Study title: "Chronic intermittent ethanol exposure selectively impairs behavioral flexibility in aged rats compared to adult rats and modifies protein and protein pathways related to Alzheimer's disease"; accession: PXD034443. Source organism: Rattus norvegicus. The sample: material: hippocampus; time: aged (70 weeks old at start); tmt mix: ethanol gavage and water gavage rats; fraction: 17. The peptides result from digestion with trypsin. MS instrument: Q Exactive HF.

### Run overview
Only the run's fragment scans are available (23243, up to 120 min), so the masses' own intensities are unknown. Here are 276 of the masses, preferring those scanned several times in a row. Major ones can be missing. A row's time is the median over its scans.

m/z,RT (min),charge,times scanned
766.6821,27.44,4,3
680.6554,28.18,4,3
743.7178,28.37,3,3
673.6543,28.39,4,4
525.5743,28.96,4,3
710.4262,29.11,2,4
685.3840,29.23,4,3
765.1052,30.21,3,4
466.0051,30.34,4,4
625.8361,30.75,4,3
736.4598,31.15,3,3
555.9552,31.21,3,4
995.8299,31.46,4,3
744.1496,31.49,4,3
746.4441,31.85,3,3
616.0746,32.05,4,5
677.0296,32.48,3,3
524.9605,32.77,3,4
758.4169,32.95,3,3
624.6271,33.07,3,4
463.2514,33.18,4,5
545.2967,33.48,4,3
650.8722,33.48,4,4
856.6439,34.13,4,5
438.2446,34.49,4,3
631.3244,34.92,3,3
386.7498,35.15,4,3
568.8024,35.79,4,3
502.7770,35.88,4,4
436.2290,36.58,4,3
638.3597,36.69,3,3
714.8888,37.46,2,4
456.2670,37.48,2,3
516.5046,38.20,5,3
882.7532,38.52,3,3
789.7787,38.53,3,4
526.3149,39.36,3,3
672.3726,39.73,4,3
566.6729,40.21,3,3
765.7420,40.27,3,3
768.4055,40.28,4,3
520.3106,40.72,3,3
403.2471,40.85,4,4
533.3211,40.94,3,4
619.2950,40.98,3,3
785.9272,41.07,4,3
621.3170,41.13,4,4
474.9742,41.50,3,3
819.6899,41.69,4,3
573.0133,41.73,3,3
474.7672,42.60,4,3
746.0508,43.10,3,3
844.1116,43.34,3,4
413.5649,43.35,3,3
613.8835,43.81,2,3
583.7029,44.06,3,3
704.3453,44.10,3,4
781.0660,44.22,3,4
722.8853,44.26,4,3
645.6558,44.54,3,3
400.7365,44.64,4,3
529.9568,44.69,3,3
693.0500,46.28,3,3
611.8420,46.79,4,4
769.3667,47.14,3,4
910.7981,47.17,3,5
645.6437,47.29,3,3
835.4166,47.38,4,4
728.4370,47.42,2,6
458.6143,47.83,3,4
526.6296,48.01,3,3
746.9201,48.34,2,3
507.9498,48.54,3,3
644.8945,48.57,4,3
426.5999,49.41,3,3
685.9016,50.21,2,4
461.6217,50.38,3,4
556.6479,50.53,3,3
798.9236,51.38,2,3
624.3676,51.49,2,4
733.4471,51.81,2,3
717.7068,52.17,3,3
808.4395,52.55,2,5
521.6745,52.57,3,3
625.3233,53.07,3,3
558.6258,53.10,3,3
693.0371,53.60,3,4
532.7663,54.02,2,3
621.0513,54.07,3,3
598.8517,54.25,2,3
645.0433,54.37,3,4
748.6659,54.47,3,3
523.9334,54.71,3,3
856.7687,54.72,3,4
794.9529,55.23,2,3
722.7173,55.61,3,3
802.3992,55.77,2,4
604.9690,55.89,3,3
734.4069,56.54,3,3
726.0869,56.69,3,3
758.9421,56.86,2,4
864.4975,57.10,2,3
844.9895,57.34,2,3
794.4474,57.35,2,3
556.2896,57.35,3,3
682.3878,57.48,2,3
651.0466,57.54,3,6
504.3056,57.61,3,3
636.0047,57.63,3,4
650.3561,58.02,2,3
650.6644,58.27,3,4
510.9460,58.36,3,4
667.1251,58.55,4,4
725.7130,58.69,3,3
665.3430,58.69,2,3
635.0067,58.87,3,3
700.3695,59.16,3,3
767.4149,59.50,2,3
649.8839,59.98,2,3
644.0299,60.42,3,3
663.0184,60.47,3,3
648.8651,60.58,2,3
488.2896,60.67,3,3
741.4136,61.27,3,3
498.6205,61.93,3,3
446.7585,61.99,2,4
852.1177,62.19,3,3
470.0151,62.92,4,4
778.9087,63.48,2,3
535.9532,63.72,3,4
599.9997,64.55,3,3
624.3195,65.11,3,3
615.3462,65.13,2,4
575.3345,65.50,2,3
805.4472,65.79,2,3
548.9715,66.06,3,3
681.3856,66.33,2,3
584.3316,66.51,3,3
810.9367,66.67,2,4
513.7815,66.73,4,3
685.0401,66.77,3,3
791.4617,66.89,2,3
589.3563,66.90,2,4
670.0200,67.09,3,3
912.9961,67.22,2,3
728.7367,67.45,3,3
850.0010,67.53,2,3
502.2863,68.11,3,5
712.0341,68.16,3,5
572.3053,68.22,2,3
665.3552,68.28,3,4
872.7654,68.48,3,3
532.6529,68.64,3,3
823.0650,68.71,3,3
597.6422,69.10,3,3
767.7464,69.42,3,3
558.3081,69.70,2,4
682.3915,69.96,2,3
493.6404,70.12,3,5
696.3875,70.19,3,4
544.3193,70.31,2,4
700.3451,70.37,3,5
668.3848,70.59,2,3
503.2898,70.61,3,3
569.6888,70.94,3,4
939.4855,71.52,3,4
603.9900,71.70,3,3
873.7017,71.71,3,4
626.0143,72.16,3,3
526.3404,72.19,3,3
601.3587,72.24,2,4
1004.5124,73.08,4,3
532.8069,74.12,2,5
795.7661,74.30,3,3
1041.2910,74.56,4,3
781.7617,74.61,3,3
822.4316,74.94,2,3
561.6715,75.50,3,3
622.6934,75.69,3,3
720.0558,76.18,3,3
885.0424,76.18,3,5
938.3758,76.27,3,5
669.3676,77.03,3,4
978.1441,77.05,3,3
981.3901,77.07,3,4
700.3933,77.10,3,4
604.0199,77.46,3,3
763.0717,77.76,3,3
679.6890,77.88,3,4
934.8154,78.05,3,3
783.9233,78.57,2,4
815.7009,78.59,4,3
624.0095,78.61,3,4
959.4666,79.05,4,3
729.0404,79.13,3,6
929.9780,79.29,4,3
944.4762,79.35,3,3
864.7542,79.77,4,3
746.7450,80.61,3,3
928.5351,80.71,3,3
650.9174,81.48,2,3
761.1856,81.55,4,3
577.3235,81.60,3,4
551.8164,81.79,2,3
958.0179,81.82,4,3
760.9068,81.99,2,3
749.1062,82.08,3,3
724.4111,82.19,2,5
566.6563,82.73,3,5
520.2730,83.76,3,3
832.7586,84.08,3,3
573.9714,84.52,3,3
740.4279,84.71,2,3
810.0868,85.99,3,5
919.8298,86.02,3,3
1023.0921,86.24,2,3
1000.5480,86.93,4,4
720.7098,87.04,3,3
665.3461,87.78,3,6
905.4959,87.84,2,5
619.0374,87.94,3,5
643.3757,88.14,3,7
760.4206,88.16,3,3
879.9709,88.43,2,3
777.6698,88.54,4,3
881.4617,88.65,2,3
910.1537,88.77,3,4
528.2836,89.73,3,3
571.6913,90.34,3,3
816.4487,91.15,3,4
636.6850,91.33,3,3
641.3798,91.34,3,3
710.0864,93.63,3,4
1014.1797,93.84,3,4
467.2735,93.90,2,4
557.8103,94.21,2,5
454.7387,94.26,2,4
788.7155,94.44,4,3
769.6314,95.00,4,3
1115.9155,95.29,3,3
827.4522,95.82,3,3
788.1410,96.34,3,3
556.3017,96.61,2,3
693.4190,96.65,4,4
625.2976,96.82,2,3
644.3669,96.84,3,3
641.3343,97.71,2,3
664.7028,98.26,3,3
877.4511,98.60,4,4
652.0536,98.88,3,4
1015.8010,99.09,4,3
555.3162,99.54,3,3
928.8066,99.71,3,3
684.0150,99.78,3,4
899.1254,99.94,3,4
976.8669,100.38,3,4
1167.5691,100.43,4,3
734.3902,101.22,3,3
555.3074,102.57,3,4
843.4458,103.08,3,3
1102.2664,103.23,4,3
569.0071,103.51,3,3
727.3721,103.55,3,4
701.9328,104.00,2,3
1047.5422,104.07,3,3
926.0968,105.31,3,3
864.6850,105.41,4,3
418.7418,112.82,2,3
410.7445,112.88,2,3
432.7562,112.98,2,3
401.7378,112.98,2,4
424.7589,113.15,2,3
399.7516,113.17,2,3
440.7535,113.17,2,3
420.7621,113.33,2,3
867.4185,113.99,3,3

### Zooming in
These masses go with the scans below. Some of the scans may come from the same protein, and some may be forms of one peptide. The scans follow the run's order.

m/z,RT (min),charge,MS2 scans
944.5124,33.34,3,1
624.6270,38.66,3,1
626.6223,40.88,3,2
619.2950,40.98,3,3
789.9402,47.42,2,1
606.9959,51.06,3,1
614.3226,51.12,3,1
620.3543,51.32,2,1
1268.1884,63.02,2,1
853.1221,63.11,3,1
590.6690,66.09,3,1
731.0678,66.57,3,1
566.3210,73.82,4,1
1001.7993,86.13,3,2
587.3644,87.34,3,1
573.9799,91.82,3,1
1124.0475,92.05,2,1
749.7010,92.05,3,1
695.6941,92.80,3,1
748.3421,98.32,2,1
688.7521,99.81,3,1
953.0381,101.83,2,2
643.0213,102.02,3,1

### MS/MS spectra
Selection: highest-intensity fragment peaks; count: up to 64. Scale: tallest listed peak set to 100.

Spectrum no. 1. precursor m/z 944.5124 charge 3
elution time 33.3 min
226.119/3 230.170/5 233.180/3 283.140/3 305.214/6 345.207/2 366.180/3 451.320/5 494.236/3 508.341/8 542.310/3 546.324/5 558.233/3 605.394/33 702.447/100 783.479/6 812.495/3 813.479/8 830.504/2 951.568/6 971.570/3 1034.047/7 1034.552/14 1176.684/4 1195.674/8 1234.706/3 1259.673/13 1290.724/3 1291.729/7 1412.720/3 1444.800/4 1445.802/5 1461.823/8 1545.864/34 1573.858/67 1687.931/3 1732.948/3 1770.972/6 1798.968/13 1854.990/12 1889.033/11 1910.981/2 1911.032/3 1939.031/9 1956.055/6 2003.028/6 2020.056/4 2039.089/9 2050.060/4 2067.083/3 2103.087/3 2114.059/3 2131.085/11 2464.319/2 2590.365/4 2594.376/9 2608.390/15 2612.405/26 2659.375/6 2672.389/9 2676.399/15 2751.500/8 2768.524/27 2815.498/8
Assignments:
283.140	PQG internal
305.214	intact tag
451.320	y1
494.236	PQGGPG internal
508.341	y2
558.233	PQGM(ox)Q internal
605.394	y3
702.447	y4
783.479	b4
813.479	y5-NH3
830.504	y5
951.568	b6
1176.684	b8
1195.674	y9-CH4SO
1259.673	y9
1290.724	b10
1444.800	b12
1445.802	b12 13C
1854.990	b16
Sequence: (tmtpro)-PPQRPAPQGGPGQPQGM(ox)QPPGK(tmtpro) [secure]

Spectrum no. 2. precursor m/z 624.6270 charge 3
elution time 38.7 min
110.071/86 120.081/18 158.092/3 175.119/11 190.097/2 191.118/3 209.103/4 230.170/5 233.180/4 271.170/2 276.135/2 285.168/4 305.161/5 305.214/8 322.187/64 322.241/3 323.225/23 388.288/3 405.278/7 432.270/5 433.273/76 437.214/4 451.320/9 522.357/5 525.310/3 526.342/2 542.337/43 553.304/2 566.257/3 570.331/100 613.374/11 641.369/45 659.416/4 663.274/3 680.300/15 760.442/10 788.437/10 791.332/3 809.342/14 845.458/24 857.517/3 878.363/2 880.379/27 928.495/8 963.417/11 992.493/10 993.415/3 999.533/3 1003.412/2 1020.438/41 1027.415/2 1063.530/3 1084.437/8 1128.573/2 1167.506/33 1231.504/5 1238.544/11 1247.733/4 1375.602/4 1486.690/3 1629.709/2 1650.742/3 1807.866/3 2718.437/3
Assignments:
110.071	H immonium
120.081	F immonium
158.092	y1-NH3
175.119	y1
209.103	HA internal
276.135	AFG internal
305.161	y2-NH3
305.214	intact tag
322.187	y2
405.278	a1
433.273	b1
437.214	y3
542.337	a2
553.304	b2-NH3
566.257	y4
570.331	b2
613.374	a3
641.369	b3
663.274	y5-NH3
680.300	y5
760.442	a4
788.437	b4
791.332	y6-H2O
809.342	y6
845.458	b5
880.379	y7
928.495	b6-CH4SO
963.417	y8-CH4SO
992.493	b6
999.533	b7-CH4SO
1020.438	y9-CH4SO
1027.415	y8
1063.530	b7
1084.437	y9
1128.573	b8-CH4SO
1167.506	y10-CH4SO
1231.504	y10
1238.544	y11-CH4SO
1375.602	y12-CH4SO
1486.690	b11-CH4SO
Sequence: (tmtpro)-QHAFGM(ox)AENEDFR [secure]

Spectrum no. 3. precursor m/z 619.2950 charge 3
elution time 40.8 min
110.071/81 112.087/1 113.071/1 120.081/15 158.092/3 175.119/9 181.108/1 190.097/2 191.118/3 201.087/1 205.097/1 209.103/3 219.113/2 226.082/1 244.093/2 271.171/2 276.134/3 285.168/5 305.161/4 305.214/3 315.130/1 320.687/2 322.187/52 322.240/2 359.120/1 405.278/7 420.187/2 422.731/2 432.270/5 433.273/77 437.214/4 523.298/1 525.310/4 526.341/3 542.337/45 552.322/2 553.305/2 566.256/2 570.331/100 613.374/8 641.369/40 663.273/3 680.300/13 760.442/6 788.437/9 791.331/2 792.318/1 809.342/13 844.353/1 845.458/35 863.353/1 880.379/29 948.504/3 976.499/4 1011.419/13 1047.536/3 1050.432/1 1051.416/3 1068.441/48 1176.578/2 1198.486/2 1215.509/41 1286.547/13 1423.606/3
Relative to scan 2, the neutral mass is about 16.00 Da lighter. Recurring here: that scan's b5, y1, y2, y3, y4, y5, y6 and y7. Shifted by that mass: that scan's b6 to 976.499, b7 to 1047.536, y8 to 1011.419, y9 to 1068.441, y10 to 1215.509.
Assignments:
110.071	H immonium
112.087	R-NH3 immonium
120.081	F immonium
158.092	y1-NH3
175.119	y1
181.108	HA-CO internal
201.087	AE internal
205.097	FG internal
209.103	HA internal
219.113	y3++
226.082	EN-H2O internal
244.093	EN internal
276.134	AFG internal
305.161	y2-NH3
305.214	intact tag
315.130	AEN internal
322.187	y2
359.120	NED internal
405.278	a1
420.187	y3-NH3
433.273	b1
437.214	y3
542.337	a2
552.322	b2-H2O
553.305	b2-NH3
566.256	y4
570.331	b2
613.374	a3
641.369	b3
663.273	y5-NH3
680.300	y5
760.442	a4
788.437	b4
791.331	y6-H2O
792.318	y6-NH3
809.342	y6
845.458	b5
863.353	y7-NH3
880.379	y7
948.504	a6
976.499	b6
1011.419	y8
1047.536	b7
1050.432	y9-H2O
1051.416	y9-NH3
1068.441	y9
1176.578	b8
1198.486	y10-NH3
1215.509	y10
1286.547	y11
1423.606	y12
Sequence: (tmtpro)-QHAFGMAENEDFR [secure]

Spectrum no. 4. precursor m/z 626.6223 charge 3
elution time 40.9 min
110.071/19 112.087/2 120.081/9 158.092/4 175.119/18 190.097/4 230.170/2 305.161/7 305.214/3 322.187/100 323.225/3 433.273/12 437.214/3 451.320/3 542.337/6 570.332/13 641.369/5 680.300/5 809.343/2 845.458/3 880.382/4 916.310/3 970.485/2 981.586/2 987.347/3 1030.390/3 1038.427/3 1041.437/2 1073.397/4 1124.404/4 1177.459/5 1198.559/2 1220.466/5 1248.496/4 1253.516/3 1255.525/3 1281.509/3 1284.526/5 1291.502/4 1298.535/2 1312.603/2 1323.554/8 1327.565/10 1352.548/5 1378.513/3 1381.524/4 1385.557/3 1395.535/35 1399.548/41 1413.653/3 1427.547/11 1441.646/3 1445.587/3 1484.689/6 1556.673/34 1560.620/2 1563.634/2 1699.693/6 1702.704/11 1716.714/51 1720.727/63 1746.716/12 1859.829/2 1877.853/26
Assignments: no assignments
Sequence: unassigned

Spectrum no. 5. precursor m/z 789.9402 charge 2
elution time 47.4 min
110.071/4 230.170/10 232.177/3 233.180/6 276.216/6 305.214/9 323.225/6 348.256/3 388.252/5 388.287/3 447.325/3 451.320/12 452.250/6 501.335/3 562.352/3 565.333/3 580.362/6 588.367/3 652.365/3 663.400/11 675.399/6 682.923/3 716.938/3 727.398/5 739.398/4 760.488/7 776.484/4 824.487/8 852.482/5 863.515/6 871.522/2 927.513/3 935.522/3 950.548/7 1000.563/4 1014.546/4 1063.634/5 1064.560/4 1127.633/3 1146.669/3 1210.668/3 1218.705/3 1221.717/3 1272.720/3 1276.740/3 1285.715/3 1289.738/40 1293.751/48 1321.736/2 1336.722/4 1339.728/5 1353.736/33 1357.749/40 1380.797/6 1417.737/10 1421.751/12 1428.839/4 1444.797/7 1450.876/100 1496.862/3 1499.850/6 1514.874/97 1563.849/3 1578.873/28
Assignments:
305.214	intact tag
451.320	y1
452.250	b1
501.335	b2-CH4SO
562.352	y2-H2O
565.333	b2
580.362	y2
588.367	b3-CH4SO
652.365	b3
663.400	y3-CH4SO
675.399	b4-CH4SO
727.398	y3
739.398	b4
776.484	y4-CH4SO
824.487	a5
852.482	b5
863.515	y5-CH4SO
927.513	y5
935.522	b6-CH4SO
950.548	y6-CH4SO
1014.546	y6
1063.634	y7-CH4SO
1064.560	b7-CH4SO
1127.633	y7
1578.873	precursor
Sequence: (tmtpro)-M(ox)LSSIM(ox)EK(tmtpro) [probable]

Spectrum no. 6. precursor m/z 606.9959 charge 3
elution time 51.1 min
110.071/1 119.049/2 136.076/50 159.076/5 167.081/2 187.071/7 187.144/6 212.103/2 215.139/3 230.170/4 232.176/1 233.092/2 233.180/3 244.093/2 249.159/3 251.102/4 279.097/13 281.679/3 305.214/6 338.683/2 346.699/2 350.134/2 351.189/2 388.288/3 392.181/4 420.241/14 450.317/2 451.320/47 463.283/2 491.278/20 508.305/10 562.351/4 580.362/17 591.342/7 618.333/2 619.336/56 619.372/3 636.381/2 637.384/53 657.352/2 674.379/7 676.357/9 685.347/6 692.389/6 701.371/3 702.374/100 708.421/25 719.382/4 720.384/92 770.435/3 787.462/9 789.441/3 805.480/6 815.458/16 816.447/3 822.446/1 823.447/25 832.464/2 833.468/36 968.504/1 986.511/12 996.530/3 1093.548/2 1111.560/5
Assignments:
136.076	Y immonium
159.076	DA-CO internal
187.071	DA internal
187.144	TL-CO internal
215.139	TL internal
244.093	DAG internal
251.102	YD-CO internal
279.097	YD internal
281.679	y2-H2O++
305.214	intact tag
350.134	YDA internal
392.181	LYD internal
420.241	b1
451.320	y1
463.283	a2
491.278	b2
562.351	y2-H2O
580.362	y2
591.342	a3
619.336	b3
619.372	y3-H2O
637.384	y3
692.389	a4
702.374	b4-H2O
708.421	y4
720.384	b4
815.458	b5-H2O
816.447	b5-NH3
823.447	y5
833.468	b5
968.504	y6-H2O
986.511	y6
996.530	b6
1093.548	b7-H2O
1111.560	b7
Sequence: (tmtpro)-DAQTLYDAGEK(tmtpro) [secure]

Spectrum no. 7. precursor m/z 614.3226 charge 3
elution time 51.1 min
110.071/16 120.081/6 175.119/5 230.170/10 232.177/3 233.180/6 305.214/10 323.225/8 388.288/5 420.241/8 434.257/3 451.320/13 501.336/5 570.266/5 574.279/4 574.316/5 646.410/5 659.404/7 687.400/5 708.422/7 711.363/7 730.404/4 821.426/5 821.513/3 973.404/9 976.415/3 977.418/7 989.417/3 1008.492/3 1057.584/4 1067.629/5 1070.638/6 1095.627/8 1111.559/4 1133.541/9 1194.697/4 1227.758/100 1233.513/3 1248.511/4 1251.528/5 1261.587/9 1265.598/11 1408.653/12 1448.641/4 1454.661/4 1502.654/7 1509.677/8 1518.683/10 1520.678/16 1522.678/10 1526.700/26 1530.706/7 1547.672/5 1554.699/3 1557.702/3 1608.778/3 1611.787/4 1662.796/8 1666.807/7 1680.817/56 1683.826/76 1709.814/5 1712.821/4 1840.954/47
Assignments:
305.214	intact tag
420.241	b1
451.320	y1
708.422	y4
711.363	y10++
1008.492	y6
1133.541	b7
1840.954	precursor
Sequence: (tmtpro)-DAQTLYDAGEK(tmtpro) and a sodium ion in place of a proton (+21.982 Da), position not fixed by the fragments [outside chance]

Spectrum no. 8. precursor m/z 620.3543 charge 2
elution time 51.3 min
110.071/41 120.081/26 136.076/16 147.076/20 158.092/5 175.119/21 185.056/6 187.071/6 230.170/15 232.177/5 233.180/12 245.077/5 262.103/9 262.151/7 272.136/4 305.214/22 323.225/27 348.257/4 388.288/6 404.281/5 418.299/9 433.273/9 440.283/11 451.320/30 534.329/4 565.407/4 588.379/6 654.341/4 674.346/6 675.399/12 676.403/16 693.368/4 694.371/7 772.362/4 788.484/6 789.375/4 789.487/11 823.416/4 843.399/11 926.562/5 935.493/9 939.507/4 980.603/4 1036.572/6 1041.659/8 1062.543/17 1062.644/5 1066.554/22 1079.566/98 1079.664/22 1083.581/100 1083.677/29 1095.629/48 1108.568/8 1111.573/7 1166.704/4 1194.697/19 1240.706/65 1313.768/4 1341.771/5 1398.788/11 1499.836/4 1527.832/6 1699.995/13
Assignments:
136.076	Y immonium
158.092	y1-NH3
175.119	y1
272.136	y2-NH3
305.214	intact tag
418.299	b1
675.399	b3
693.368	y5
788.484	b4
Sequence: (tmtpro)-LEQLYNR [probable]; (tmtpro)-LQEIYNR [outside chance]

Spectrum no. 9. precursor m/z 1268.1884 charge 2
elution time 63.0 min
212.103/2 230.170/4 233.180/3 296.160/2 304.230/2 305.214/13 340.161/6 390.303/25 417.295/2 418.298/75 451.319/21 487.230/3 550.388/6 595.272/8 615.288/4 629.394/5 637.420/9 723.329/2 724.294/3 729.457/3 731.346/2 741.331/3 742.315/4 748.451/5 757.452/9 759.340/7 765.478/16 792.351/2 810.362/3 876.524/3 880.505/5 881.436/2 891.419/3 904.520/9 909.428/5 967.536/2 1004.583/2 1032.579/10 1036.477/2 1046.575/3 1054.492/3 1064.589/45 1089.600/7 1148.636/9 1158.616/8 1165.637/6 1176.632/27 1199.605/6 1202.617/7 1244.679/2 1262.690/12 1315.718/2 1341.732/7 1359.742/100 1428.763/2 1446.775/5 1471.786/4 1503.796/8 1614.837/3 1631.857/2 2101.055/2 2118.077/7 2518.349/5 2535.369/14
Assignments:
212.103	PN internal
296.160	PPT internal
305.214	intact tag
340.161	PNQ internal
390.303	a1
418.298	b1
451.319	y1
487.230	PNQF internal
550.388	y2
595.272	PPTPSD internal
615.288	PNQFQ internal
629.394	b3
637.420	y3
729.457	a4
748.451	y4-NH3
757.452	b4
765.478	y4
876.524	a5
880.505	y5
904.520	b5
967.536	y6
1004.583	a6
1032.579	b6
1046.575	y7-H2O
1064.589	y7
1089.600	b7
1148.636	a8
1158.616	b8-H2O
1165.637	y8
1176.632	b8
1244.679	y9-H2O
1262.690	y9
1341.732	y10-H2O
1359.742	y10
1428.763	y11-H2O
1446.775	y11
1471.786	b11
1503.796	y12
1614.837	y13-NH3
1631.857	y13
2101.055	y17-NH3
2118.077	y17
2535.369	precursor
Sequence: (tmtpro)-IPNQFQGSPPTPSDQSVK(tmtpro) [secure]

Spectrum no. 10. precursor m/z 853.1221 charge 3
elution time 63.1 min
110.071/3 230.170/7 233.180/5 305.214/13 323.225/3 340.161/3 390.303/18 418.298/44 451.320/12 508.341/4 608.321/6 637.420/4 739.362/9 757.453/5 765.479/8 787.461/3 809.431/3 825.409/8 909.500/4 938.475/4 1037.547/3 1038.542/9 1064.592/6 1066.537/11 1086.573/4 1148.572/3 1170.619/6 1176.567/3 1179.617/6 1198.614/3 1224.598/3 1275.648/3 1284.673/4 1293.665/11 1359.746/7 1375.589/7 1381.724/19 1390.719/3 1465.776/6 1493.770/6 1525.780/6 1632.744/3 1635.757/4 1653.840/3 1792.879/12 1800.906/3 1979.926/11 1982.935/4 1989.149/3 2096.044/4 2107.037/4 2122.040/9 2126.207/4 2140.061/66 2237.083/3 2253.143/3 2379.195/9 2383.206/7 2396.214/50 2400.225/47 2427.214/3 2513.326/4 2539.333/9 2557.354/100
Relative to scan 9, the neutral mass is about 21.98 Da heavier. Recurring here: scan 9's b1, b4, y1, y3 and y4. Shifted by that mass: that scan's y7 to 1086.573, y9 to 1284.673, y10 to 1381.724, y12 to 1525.780, y13 to 1653.840.
Assignments:
305.214	intact tag
340.161	PNQ internal
390.303	a1
418.298	b1
451.320	y1
637.420	y3
757.453	b4
765.479	y4
1086.573	y7
1284.673	y9
1381.724	y10
1525.780	y12
1653.840	y13
1792.879	b14
1800.906	y14
2107.037	b17
2122.040	y17-H2O
2140.061	y17
2557.354	precursor
Sequence: (tmtpro)-IPNQFQGSPPTPSDQSVK(tmtpro), carrying a sodium ion in place of a proton (+21.982 Da) at an undetermined site [probable]

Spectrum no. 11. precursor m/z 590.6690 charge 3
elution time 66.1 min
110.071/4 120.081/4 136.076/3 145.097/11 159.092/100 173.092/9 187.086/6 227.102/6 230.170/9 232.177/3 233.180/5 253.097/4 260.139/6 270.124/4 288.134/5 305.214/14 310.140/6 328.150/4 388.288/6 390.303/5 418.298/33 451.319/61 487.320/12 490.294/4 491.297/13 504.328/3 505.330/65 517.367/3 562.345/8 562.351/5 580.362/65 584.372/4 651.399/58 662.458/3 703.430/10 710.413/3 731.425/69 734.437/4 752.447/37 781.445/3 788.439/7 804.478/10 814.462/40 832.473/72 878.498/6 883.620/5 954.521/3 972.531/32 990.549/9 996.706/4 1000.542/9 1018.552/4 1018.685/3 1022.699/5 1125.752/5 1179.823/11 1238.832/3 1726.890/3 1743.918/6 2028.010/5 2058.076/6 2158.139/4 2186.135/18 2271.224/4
Assignments:
145.097	TA-CO internal
159.092	W immonium
173.092	TA internal
227.102	PE internal
260.139	TW-CO internal
270.124	TW-H2O internal
288.134	TW internal
305.214	intact tag
310.140	PET-H2O internal
328.150	PET internal
390.303	a1
418.298	b1
451.319	y1
487.320	b2-H2O
505.330	b2
562.351	y2-H2O
580.362	y2
584.372	b3-H2O
651.399	y3
703.430	a4
731.425	b4
734.437	y4-H2O
752.447	y4
804.478	a5
814.462	b5-H2O
832.473	b5
1000.542	b6-H2O
1018.552	b6
Sequence: (tmtpro)-LSPETWTAEK(tmtpro) [secure]

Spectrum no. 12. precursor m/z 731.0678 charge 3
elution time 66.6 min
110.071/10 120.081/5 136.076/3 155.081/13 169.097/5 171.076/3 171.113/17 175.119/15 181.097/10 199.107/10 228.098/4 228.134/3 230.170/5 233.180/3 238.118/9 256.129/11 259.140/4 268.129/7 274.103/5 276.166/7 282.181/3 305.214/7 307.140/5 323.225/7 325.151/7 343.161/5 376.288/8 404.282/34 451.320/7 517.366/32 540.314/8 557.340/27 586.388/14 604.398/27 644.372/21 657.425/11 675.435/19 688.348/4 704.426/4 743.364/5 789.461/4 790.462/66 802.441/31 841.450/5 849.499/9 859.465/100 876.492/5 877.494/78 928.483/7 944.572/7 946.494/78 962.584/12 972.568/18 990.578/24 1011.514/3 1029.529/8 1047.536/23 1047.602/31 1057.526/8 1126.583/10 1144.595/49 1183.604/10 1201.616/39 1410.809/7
Assignments:
155.081	GP internal
169.097	PA internal
171.113	LG internal
175.119	y1
181.097	PT-H2O internal
199.107	PT internal
238.118	GPT-H2O internal
256.129	GPT internal
259.140	y2-NH3
274.103	SAD internal
276.166	y2
282.181	PAI internal
305.214	intact tag
343.161	GPTS internal
376.288	a1
404.282	b1
517.366	b2
540.314	y5-NH3
557.340	y5
586.388	b3-H2O
604.398	b3
644.372	y6
657.425	b4-H2O
675.435	b4
790.462	b5
802.441	y8
841.450	y9-H2O
849.499	a6
859.465	y9
877.494	b6
928.483	y10-H2O
946.494	y10
962.584	a7
972.568	b7-H2O
990.578	b7
1029.529	y11-H2O
1047.536	y11
1047.602	b8
1126.583	y12-H2O
1144.595	y12
1183.604	y13-H2O
1201.616	y13
Sequence: (tmtpro)-VLSADSLGPTSGASSPAITR [secure]

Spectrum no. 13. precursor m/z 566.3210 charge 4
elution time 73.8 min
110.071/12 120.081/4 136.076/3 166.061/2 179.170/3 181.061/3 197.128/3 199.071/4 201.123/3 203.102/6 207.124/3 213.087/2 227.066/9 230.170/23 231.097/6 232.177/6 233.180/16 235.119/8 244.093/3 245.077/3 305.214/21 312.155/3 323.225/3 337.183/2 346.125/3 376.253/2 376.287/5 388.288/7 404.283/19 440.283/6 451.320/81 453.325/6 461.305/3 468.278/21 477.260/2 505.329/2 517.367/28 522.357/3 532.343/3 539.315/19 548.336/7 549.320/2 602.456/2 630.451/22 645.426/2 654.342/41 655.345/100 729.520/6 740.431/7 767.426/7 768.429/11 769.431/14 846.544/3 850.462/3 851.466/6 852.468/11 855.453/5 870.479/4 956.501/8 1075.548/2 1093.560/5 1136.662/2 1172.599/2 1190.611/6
Assignments:
110.071	H immonium
305.214	intact tag
376.287	a1
404.283	b1
451.320	y1
505.329	y2-NH3
517.367	b2
522.357	y2
602.456	a3
630.451	b3
729.520	b4
740.431	y3
855.453	y4
956.501	y5
1075.548	y6-H2O
1093.560	y6
1172.599	y7-H2O
1190.611	y7
Sequence: (tmtpro)-VLLVVDEPHTDW(diox)AK(tmtpro) [probable]

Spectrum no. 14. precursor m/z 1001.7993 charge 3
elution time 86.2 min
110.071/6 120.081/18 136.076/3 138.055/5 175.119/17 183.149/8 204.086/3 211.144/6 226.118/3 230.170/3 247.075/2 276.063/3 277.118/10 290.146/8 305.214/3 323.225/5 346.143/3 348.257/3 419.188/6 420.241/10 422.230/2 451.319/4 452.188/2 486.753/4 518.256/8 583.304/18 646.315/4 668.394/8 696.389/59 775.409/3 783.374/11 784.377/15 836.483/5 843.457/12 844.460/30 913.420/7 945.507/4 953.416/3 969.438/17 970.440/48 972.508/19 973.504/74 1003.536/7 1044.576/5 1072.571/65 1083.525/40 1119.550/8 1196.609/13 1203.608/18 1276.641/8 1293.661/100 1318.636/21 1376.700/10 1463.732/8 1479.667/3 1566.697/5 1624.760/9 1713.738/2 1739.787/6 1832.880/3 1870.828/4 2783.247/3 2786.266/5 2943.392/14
Assignments:
110.071	H immonium
120.081	F immonium
136.076	Y immonium
175.119	y1
290.146	y2
305.214	intact tag
346.143	VMD internal
419.188	y3
420.241	b1
452.188	GEHQ internal
518.256	y4
583.304	b2
646.315	y5
668.394	a3
696.389	b3
783.374	y6
843.457	b4
969.438	y8
972.508	b5
Sequence: (tmtpro)-DYIFEVMDC(cam)SM(ox)PLIGEHQVEDR [uncertain]; (tmtpro)-DYIFEVM(ox)DC(cam)SMPLIGEHQVEDR [uncertain]

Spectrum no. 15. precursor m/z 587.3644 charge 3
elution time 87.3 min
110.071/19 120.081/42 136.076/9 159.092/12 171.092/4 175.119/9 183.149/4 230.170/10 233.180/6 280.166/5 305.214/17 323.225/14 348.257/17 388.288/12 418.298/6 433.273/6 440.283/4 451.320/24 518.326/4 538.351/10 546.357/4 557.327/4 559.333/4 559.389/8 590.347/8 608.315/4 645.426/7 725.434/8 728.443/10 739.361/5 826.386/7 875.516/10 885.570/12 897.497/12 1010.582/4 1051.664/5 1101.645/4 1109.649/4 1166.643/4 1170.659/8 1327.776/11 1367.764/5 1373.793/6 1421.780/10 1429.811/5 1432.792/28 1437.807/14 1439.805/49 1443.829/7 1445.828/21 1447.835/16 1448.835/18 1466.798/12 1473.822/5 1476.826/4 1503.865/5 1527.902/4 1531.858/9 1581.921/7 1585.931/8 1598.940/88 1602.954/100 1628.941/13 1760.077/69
Assignments:
305.214	intact tag
433.273	b1
451.320	y1
538.351	y2
546.357	b2
897.497	b5
1010.582	b6
1101.645	y7
1109.649	b7
1760.077	precursor
Sequence: (tmtpro)-QLITDLVISK(tmtpro), carrying a sodium ion in place of a proton (+21.982 Da) at an undetermined site [uncertain]

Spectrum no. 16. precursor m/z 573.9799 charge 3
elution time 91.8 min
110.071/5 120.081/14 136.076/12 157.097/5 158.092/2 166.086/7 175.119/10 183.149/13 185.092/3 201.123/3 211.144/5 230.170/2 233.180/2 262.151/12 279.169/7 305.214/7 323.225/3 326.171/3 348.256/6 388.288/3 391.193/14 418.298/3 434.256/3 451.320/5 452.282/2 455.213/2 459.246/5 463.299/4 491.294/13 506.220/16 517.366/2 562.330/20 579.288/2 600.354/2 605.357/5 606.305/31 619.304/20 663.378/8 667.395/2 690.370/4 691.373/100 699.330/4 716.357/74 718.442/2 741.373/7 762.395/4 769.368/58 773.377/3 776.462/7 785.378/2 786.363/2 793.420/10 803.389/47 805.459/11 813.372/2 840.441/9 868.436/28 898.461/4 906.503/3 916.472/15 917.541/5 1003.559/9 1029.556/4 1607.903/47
Assignments:
157.097	SP-CO internal
158.092	y1-NH3
175.119	y1
183.149	PL-CO internal
185.092	SP internal
201.123	LS internal
211.144	PL internal
262.151	y2
305.214	intact tag
326.171	PLD internal
391.193	y3
455.213	PLDE internal
463.299	a1
491.294	b1
506.220	y4
562.330	b2
619.304	y5
663.378	a3
691.373	b3
699.330	y6-NH3
716.357	y6
785.378	y7-H2O
786.363	y7-NH3
803.389	y7
898.461	y8-H2O
916.472	y8
917.541	b5
1029.556	y9
Sequence: (tmtpro)-WAELLSPLDESR [secure]

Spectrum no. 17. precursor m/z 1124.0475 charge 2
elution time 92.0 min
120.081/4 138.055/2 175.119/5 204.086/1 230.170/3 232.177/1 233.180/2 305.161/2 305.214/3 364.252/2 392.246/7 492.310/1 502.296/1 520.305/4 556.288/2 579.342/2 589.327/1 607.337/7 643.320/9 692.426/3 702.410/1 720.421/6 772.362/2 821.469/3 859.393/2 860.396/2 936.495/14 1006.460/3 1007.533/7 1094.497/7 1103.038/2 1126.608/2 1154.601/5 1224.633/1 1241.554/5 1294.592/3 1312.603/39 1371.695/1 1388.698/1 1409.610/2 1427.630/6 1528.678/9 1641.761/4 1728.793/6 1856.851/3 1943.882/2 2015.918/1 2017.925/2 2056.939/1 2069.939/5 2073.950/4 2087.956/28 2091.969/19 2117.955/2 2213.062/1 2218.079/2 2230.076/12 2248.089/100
Assignments:
120.081	F immonium
175.119	y1
305.161	y2-NH3
305.214	intact tag
364.252	a1
392.246	b1
492.310	a2
502.296	b2-H2O
520.305	b2
556.288	y4
579.342	a3
589.327	b3-H2O
607.337	b3
643.320	y5
692.426	a4
702.410	b4-H2O
720.421	b4
772.362	y6
821.469	b5
859.393	y7
936.495	b6
1006.460	y8
1007.533	b7
1126.608	a8
1154.601	b8
1388.698	b10
1409.610	y12-NH3
Sequence: (tmtpro)-SQSLTN(deam)AFSFSESSFFR [secure]

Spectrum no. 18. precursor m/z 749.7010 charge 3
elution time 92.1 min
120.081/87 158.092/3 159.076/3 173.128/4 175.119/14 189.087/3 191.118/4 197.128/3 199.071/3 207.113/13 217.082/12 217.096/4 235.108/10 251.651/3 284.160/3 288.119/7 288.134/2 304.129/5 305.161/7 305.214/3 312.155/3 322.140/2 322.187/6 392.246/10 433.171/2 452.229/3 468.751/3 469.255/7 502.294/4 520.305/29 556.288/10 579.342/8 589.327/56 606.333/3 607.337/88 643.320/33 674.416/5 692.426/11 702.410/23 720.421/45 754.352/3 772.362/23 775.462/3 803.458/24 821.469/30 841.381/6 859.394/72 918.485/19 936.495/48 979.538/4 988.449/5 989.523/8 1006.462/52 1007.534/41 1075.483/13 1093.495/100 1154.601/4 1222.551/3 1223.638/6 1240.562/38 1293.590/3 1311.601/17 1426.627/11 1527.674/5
Same neutral mass as scan 17, at another charge and at about the same time. Recurring here: scan 17's b7, b8, y1, y4, y5, y6, y7 and y8.
Assignments:
120.081	F immonium
158.092	y1-NH3
175.119	y1
189.087	TN(deam)-CO internal
199.071	TN(deam)-H2O internal
207.113	FS-CO internal
217.082	TN(deam) internal
217.096	FS-H2O internal
235.108	FS internal
288.119	TN(deam)A internal
304.129	SFS-H2O internal
305.161	y2-NH3
305.214	intact tag
322.140	SFS internal
322.187	y2
392.246	b1
452.229	y3-NH3
469.255	y3
502.294	b2-H2O
520.305	b2
556.288	y4
579.342	a3
589.327	b3-H2O
607.337	b3
643.320	y5
692.426	a4
702.410	b4-H2O
720.421	b4
754.352	y6-H2O
772.362	y6
803.458	b5-H2O
821.469	b5
841.381	y7-H2O
859.394	y7
918.485	b6-H2O
936.495	b6
979.538	a7
988.449	y8-H2O
989.523	b7-H2O
1006.462	y8
1007.534	b7
1075.483	y9-H2O
1093.495	y9
1154.601	b8
1222.551	y10-H2O
1240.562	y10
1293.590	y11-H2O
1311.601	y11
1426.627	y12
1527.674	y13
Sequence: (tmtpro)-SQSLTN(deam)AFSFSESSFFR [secure]

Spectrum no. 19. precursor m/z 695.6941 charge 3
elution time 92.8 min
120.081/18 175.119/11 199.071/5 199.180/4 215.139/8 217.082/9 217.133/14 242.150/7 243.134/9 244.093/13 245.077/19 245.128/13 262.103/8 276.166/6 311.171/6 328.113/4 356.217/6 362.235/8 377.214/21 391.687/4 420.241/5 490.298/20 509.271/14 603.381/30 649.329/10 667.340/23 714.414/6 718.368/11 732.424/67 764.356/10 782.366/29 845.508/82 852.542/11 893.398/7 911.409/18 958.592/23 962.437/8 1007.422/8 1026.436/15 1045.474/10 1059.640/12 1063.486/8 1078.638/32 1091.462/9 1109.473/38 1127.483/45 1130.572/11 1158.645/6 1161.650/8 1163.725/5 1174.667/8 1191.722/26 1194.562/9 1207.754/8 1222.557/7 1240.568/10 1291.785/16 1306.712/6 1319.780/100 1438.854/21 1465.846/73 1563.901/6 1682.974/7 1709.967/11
Assignments:
175.119	y1
199.071	TD-H2O internal
215.139	TL internal
217.082	TD internal
243.134	IE internal
245.077	DE internal
276.166	y2
356.217	LIE internal
362.235	b1
377.214	y3
490.298	y4
509.271	b2
603.381	y5
649.329	b4-H2O
667.340	b4
714.414	y6-H2O
718.368	b5-CH4SO
732.424	y6
764.356	b5-H2O
782.366	b5
845.508	y7
893.398	b6-H2O
911.409	b6
958.592	y8
962.437	b7-CH4SO
1026.436	b7
1059.640	y9
1063.486	b8-CH4SO
1109.473	b8-H2O
1127.483	b8
1174.667	y10
1222.557	b9-H2O
1240.568	b9
Sequence: (tmtpro)-GM(ox)GTDEDTLIEILTTR [secure]

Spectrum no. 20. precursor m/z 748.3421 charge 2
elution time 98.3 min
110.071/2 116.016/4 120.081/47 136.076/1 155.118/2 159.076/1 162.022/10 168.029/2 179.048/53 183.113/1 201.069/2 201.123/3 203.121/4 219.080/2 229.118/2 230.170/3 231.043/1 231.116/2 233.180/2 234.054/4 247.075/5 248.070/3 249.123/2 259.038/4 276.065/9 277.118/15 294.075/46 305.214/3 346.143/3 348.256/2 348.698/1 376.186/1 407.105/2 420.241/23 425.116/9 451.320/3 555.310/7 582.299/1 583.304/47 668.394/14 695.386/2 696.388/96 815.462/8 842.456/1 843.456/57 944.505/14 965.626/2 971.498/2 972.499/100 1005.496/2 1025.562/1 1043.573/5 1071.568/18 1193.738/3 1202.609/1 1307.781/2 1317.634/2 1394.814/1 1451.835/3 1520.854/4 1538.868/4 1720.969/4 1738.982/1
Assignments:
120.081	F immonium
136.076	Y immonium
179.048	y1
201.123	EV-CO internal
203.121	VM-CO internal
219.080	MD-CO internal
229.118	EV internal
231.116	VM internal
247.075	MD internal
249.123	FE-CO internal
276.065	y2-H2O
277.118	FE internal
294.075	y2
305.214	intact tag
346.143	VMD internal
376.186	FEV internal
407.105	y3-H2O
420.241	b1
425.116	y3
555.310	a2
583.304	b2
668.394	a3
696.388	b3
815.462	a4
843.456	b4
944.505	a5
972.499	b5
1043.573	a6
1071.568	b6
1202.609	b7
1317.634	b8
Sequence: (tmtpro)-DYIFEVMDC(cam) [secure]

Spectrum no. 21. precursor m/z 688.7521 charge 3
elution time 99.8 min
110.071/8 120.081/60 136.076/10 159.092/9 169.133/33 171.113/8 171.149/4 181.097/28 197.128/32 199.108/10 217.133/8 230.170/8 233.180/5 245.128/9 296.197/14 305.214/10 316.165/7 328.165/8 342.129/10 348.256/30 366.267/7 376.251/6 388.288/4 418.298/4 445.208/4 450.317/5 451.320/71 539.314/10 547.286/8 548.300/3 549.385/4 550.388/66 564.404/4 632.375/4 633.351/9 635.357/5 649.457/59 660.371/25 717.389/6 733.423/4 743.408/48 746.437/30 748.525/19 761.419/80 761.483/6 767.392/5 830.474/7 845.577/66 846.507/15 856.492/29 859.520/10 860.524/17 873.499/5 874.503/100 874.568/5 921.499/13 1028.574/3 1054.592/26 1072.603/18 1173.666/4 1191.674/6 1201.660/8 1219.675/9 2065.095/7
Assignments:
120.081	F immonium
169.133	PV-CO internal
171.113	PT-CO internal
181.097	PT-H2O internal
197.128	PV internal
199.108	PT internal
217.133	FP-CO internal
245.128	FP internal
296.197	PVV internal
305.214	intact tag
451.320	y1
547.286	b2
550.388	y2
632.375	a3
649.457	y3
660.371	b3
733.423	a4
743.408	b4-H2O
748.525	y4
761.419	b4
845.577	y5
846.507	a5
856.492	b5-H2O
874.503	b5
1054.592	b7-H2O
1072.603	b7
1191.674	a8
1201.660	b8-H2O
1219.675	b8
Sequence: (tmtpro)-E(-h2o)MLTLPTFPVVVK(tmtpro) [probable]

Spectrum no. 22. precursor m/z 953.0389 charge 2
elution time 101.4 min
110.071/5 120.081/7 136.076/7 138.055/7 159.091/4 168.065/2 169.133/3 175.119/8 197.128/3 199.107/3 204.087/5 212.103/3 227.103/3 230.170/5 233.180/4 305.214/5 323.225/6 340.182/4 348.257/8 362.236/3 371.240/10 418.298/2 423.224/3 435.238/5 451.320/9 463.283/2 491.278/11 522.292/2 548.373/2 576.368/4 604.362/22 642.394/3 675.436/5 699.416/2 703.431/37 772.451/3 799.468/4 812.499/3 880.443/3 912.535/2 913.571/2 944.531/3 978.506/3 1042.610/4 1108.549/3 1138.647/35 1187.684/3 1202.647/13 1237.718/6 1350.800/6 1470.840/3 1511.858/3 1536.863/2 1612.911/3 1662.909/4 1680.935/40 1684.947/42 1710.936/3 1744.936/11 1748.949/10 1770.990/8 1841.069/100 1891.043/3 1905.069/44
Assignments:
175.119	y1
305.214	intact tag
362.236	b1
371.240	y3-CH4SO
435.238	y3
463.283	a2
491.278	b2
576.368	a3
604.362	b3
675.436	a4
703.431	b4
799.468	y7-CH4SO
913.571	b6
944.531	precursor-NH3++
1042.610	b7
1138.647	y10-CH4SO
1202.647	y10
1237.718	y11-CH4SO
1350.800	y12-CH4SO
1470.840	b11
1905.069	precursor
Sequence: (tmtpro)-GELVPLETVLDM(ox)LR [secure]

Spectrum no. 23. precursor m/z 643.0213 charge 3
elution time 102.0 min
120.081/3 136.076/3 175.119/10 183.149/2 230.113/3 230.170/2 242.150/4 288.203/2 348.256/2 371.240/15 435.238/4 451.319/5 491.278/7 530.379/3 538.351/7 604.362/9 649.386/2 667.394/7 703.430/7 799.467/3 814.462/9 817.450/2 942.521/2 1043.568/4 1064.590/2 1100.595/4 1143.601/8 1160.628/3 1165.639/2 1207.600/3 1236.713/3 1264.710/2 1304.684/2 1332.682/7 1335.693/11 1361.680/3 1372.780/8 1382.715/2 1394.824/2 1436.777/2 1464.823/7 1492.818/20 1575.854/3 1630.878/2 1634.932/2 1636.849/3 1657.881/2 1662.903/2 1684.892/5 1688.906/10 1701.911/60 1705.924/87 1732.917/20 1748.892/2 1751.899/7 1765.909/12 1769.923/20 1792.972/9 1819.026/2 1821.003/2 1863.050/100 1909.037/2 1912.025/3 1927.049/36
Assignments:
175.119	y1
288.203	y2
371.240	y3-CH4SO
435.238	y3
491.278	b2
604.362	b3
703.430	b4
799.467	y7-CH4SO
1064.590	b7
1160.628	y10-CH4SO
1165.639	b8
1207.600	y10-NH3
1236.713	a9
1264.710	b9
1372.780	y12-CH4SO
1436.777	y12
1464.823	a11
1492.818	b11
1575.854	b12-CH4SO
1927.049	precursor
Sequence: (tmtpro)-GELVPLETVLDM(ox)LR with a sodium ion in place of a proton (+21.982 Da); the site is not settled [uncertain]

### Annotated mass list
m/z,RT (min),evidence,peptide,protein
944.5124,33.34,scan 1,(tmtpro)-PPQRPAPQGGPGQPQGM(ox)QPPGK(tmtpro),Syn2
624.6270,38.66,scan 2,(tmtpro)-QHAFGM(ox)AENEDFR,Syn2
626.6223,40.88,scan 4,unlabelled,-
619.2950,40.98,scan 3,(tmtpro)-QHAFGMAENEDFR,Syn2
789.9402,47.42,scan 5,(tmtpro)-M(ox)LSSIM(ox)EK(tmtpro),Ak1
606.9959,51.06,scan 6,(tmtpro)-DAQTLYDAGEK(tmtpro),Anxa3
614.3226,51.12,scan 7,"(tmtpro)-DAQTLYDAGEK(tmtpro) plus a sodium ion in place of a proton (+21.982 Da), site not determined (only a guess)","Anxa3, if the peptide is right"
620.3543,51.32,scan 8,(tmtpro)-LEQLYNR,Dcun1d1
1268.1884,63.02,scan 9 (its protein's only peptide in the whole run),(tmtpro)-IPNQFQGSPPTPSDQSVK(tmtpro),Hebp1 (rests on one peptide)
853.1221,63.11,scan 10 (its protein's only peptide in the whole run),"(tmtpro)-IPNQFQGSPPTPSDQSVK(tmtpro) and a sodium ion in place of a proton (+21.982 Da), position not fixed by the fragments",Hebp1 (rests on one peptide)
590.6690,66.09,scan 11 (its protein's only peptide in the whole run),(tmtpro)-LSPETWTAEK(tmtpro),Ndufaf4 (rests on one peptide)
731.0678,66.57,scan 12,(tmtpro)-VLSADSLGPTSGASSPAITR,Prr36
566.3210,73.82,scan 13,(tmtpro)-VLLVVDEPHTDW(diox)AK(tmtpro),Syn2
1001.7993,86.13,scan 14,(tmtpro)-DYIFEVMDC(cam)SM(ox)PLIGEHQVEDR (site uncertain),Syn2
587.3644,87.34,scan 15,"(tmtpro)-QLITDLVISK(tmtpro), carrying a sodium ion in place of a proton (+21.982 Da) at an undetermined site (only a guess)","Syn2, if the peptide is right"
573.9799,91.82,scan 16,(tmtpro)-WAELLSPLDESR,Prr36
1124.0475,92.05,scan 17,(tmtpro)-SQSLTN(deam)AFSFSESSFFR,Syn2
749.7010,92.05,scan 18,(tmtpro)-SQSLTN(deam)AFSFSESSFFR,Syn2
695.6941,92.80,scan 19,(tmtpro)-GM(ox)GTDEDTLIEILTTR,Anxa3
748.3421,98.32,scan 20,(tmtpro)-DYIFEVMDC(cam),Syn2
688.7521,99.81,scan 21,(tmtpro)-E(-h2o)MLTLPTFPVVVK(tmtpro),Syn2
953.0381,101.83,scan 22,(tmtpro)-GELVPLETVLDM(ox)LR,Ak1
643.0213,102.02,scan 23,(tmtpro)-GELVPLETVLDM(ox)LR + a sodium ion in place of a proton (+21.982 Da) (site open) (only a guess),"Ak1, if the peptide is right"

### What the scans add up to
- Scans 1, 2, 3, 13, 14, 17, 18, 20 and 21: 7 peptides of Synapsin-2 (Syn2, Q63537). These scans cover residues 116-129, 188-200, 258-270, 383-404, 450-471 and 544-560 of its 586 residues. Scan 15 may belong here too.
- Scans 5 and 22: 2 peptides of Adenylate kinase isoenzyme 1 (Ak1, P39069). These scans cover residues 56-77 of its 194 residues. Scan 23 may belong here too.
- Scans 6 and 19: 2 peptides of Annexin A3 (Anxa3, P14669). These scans cover residues 106-121 and 179-189 of its 324 residues. Scan 7 may belong here too.
- Scans 12 and 16: 2 peptides of Proline rich 36 (Prr36, D3ZUH5). These scans cover residues 171-190 and 1038-1049 of its 1079 residues.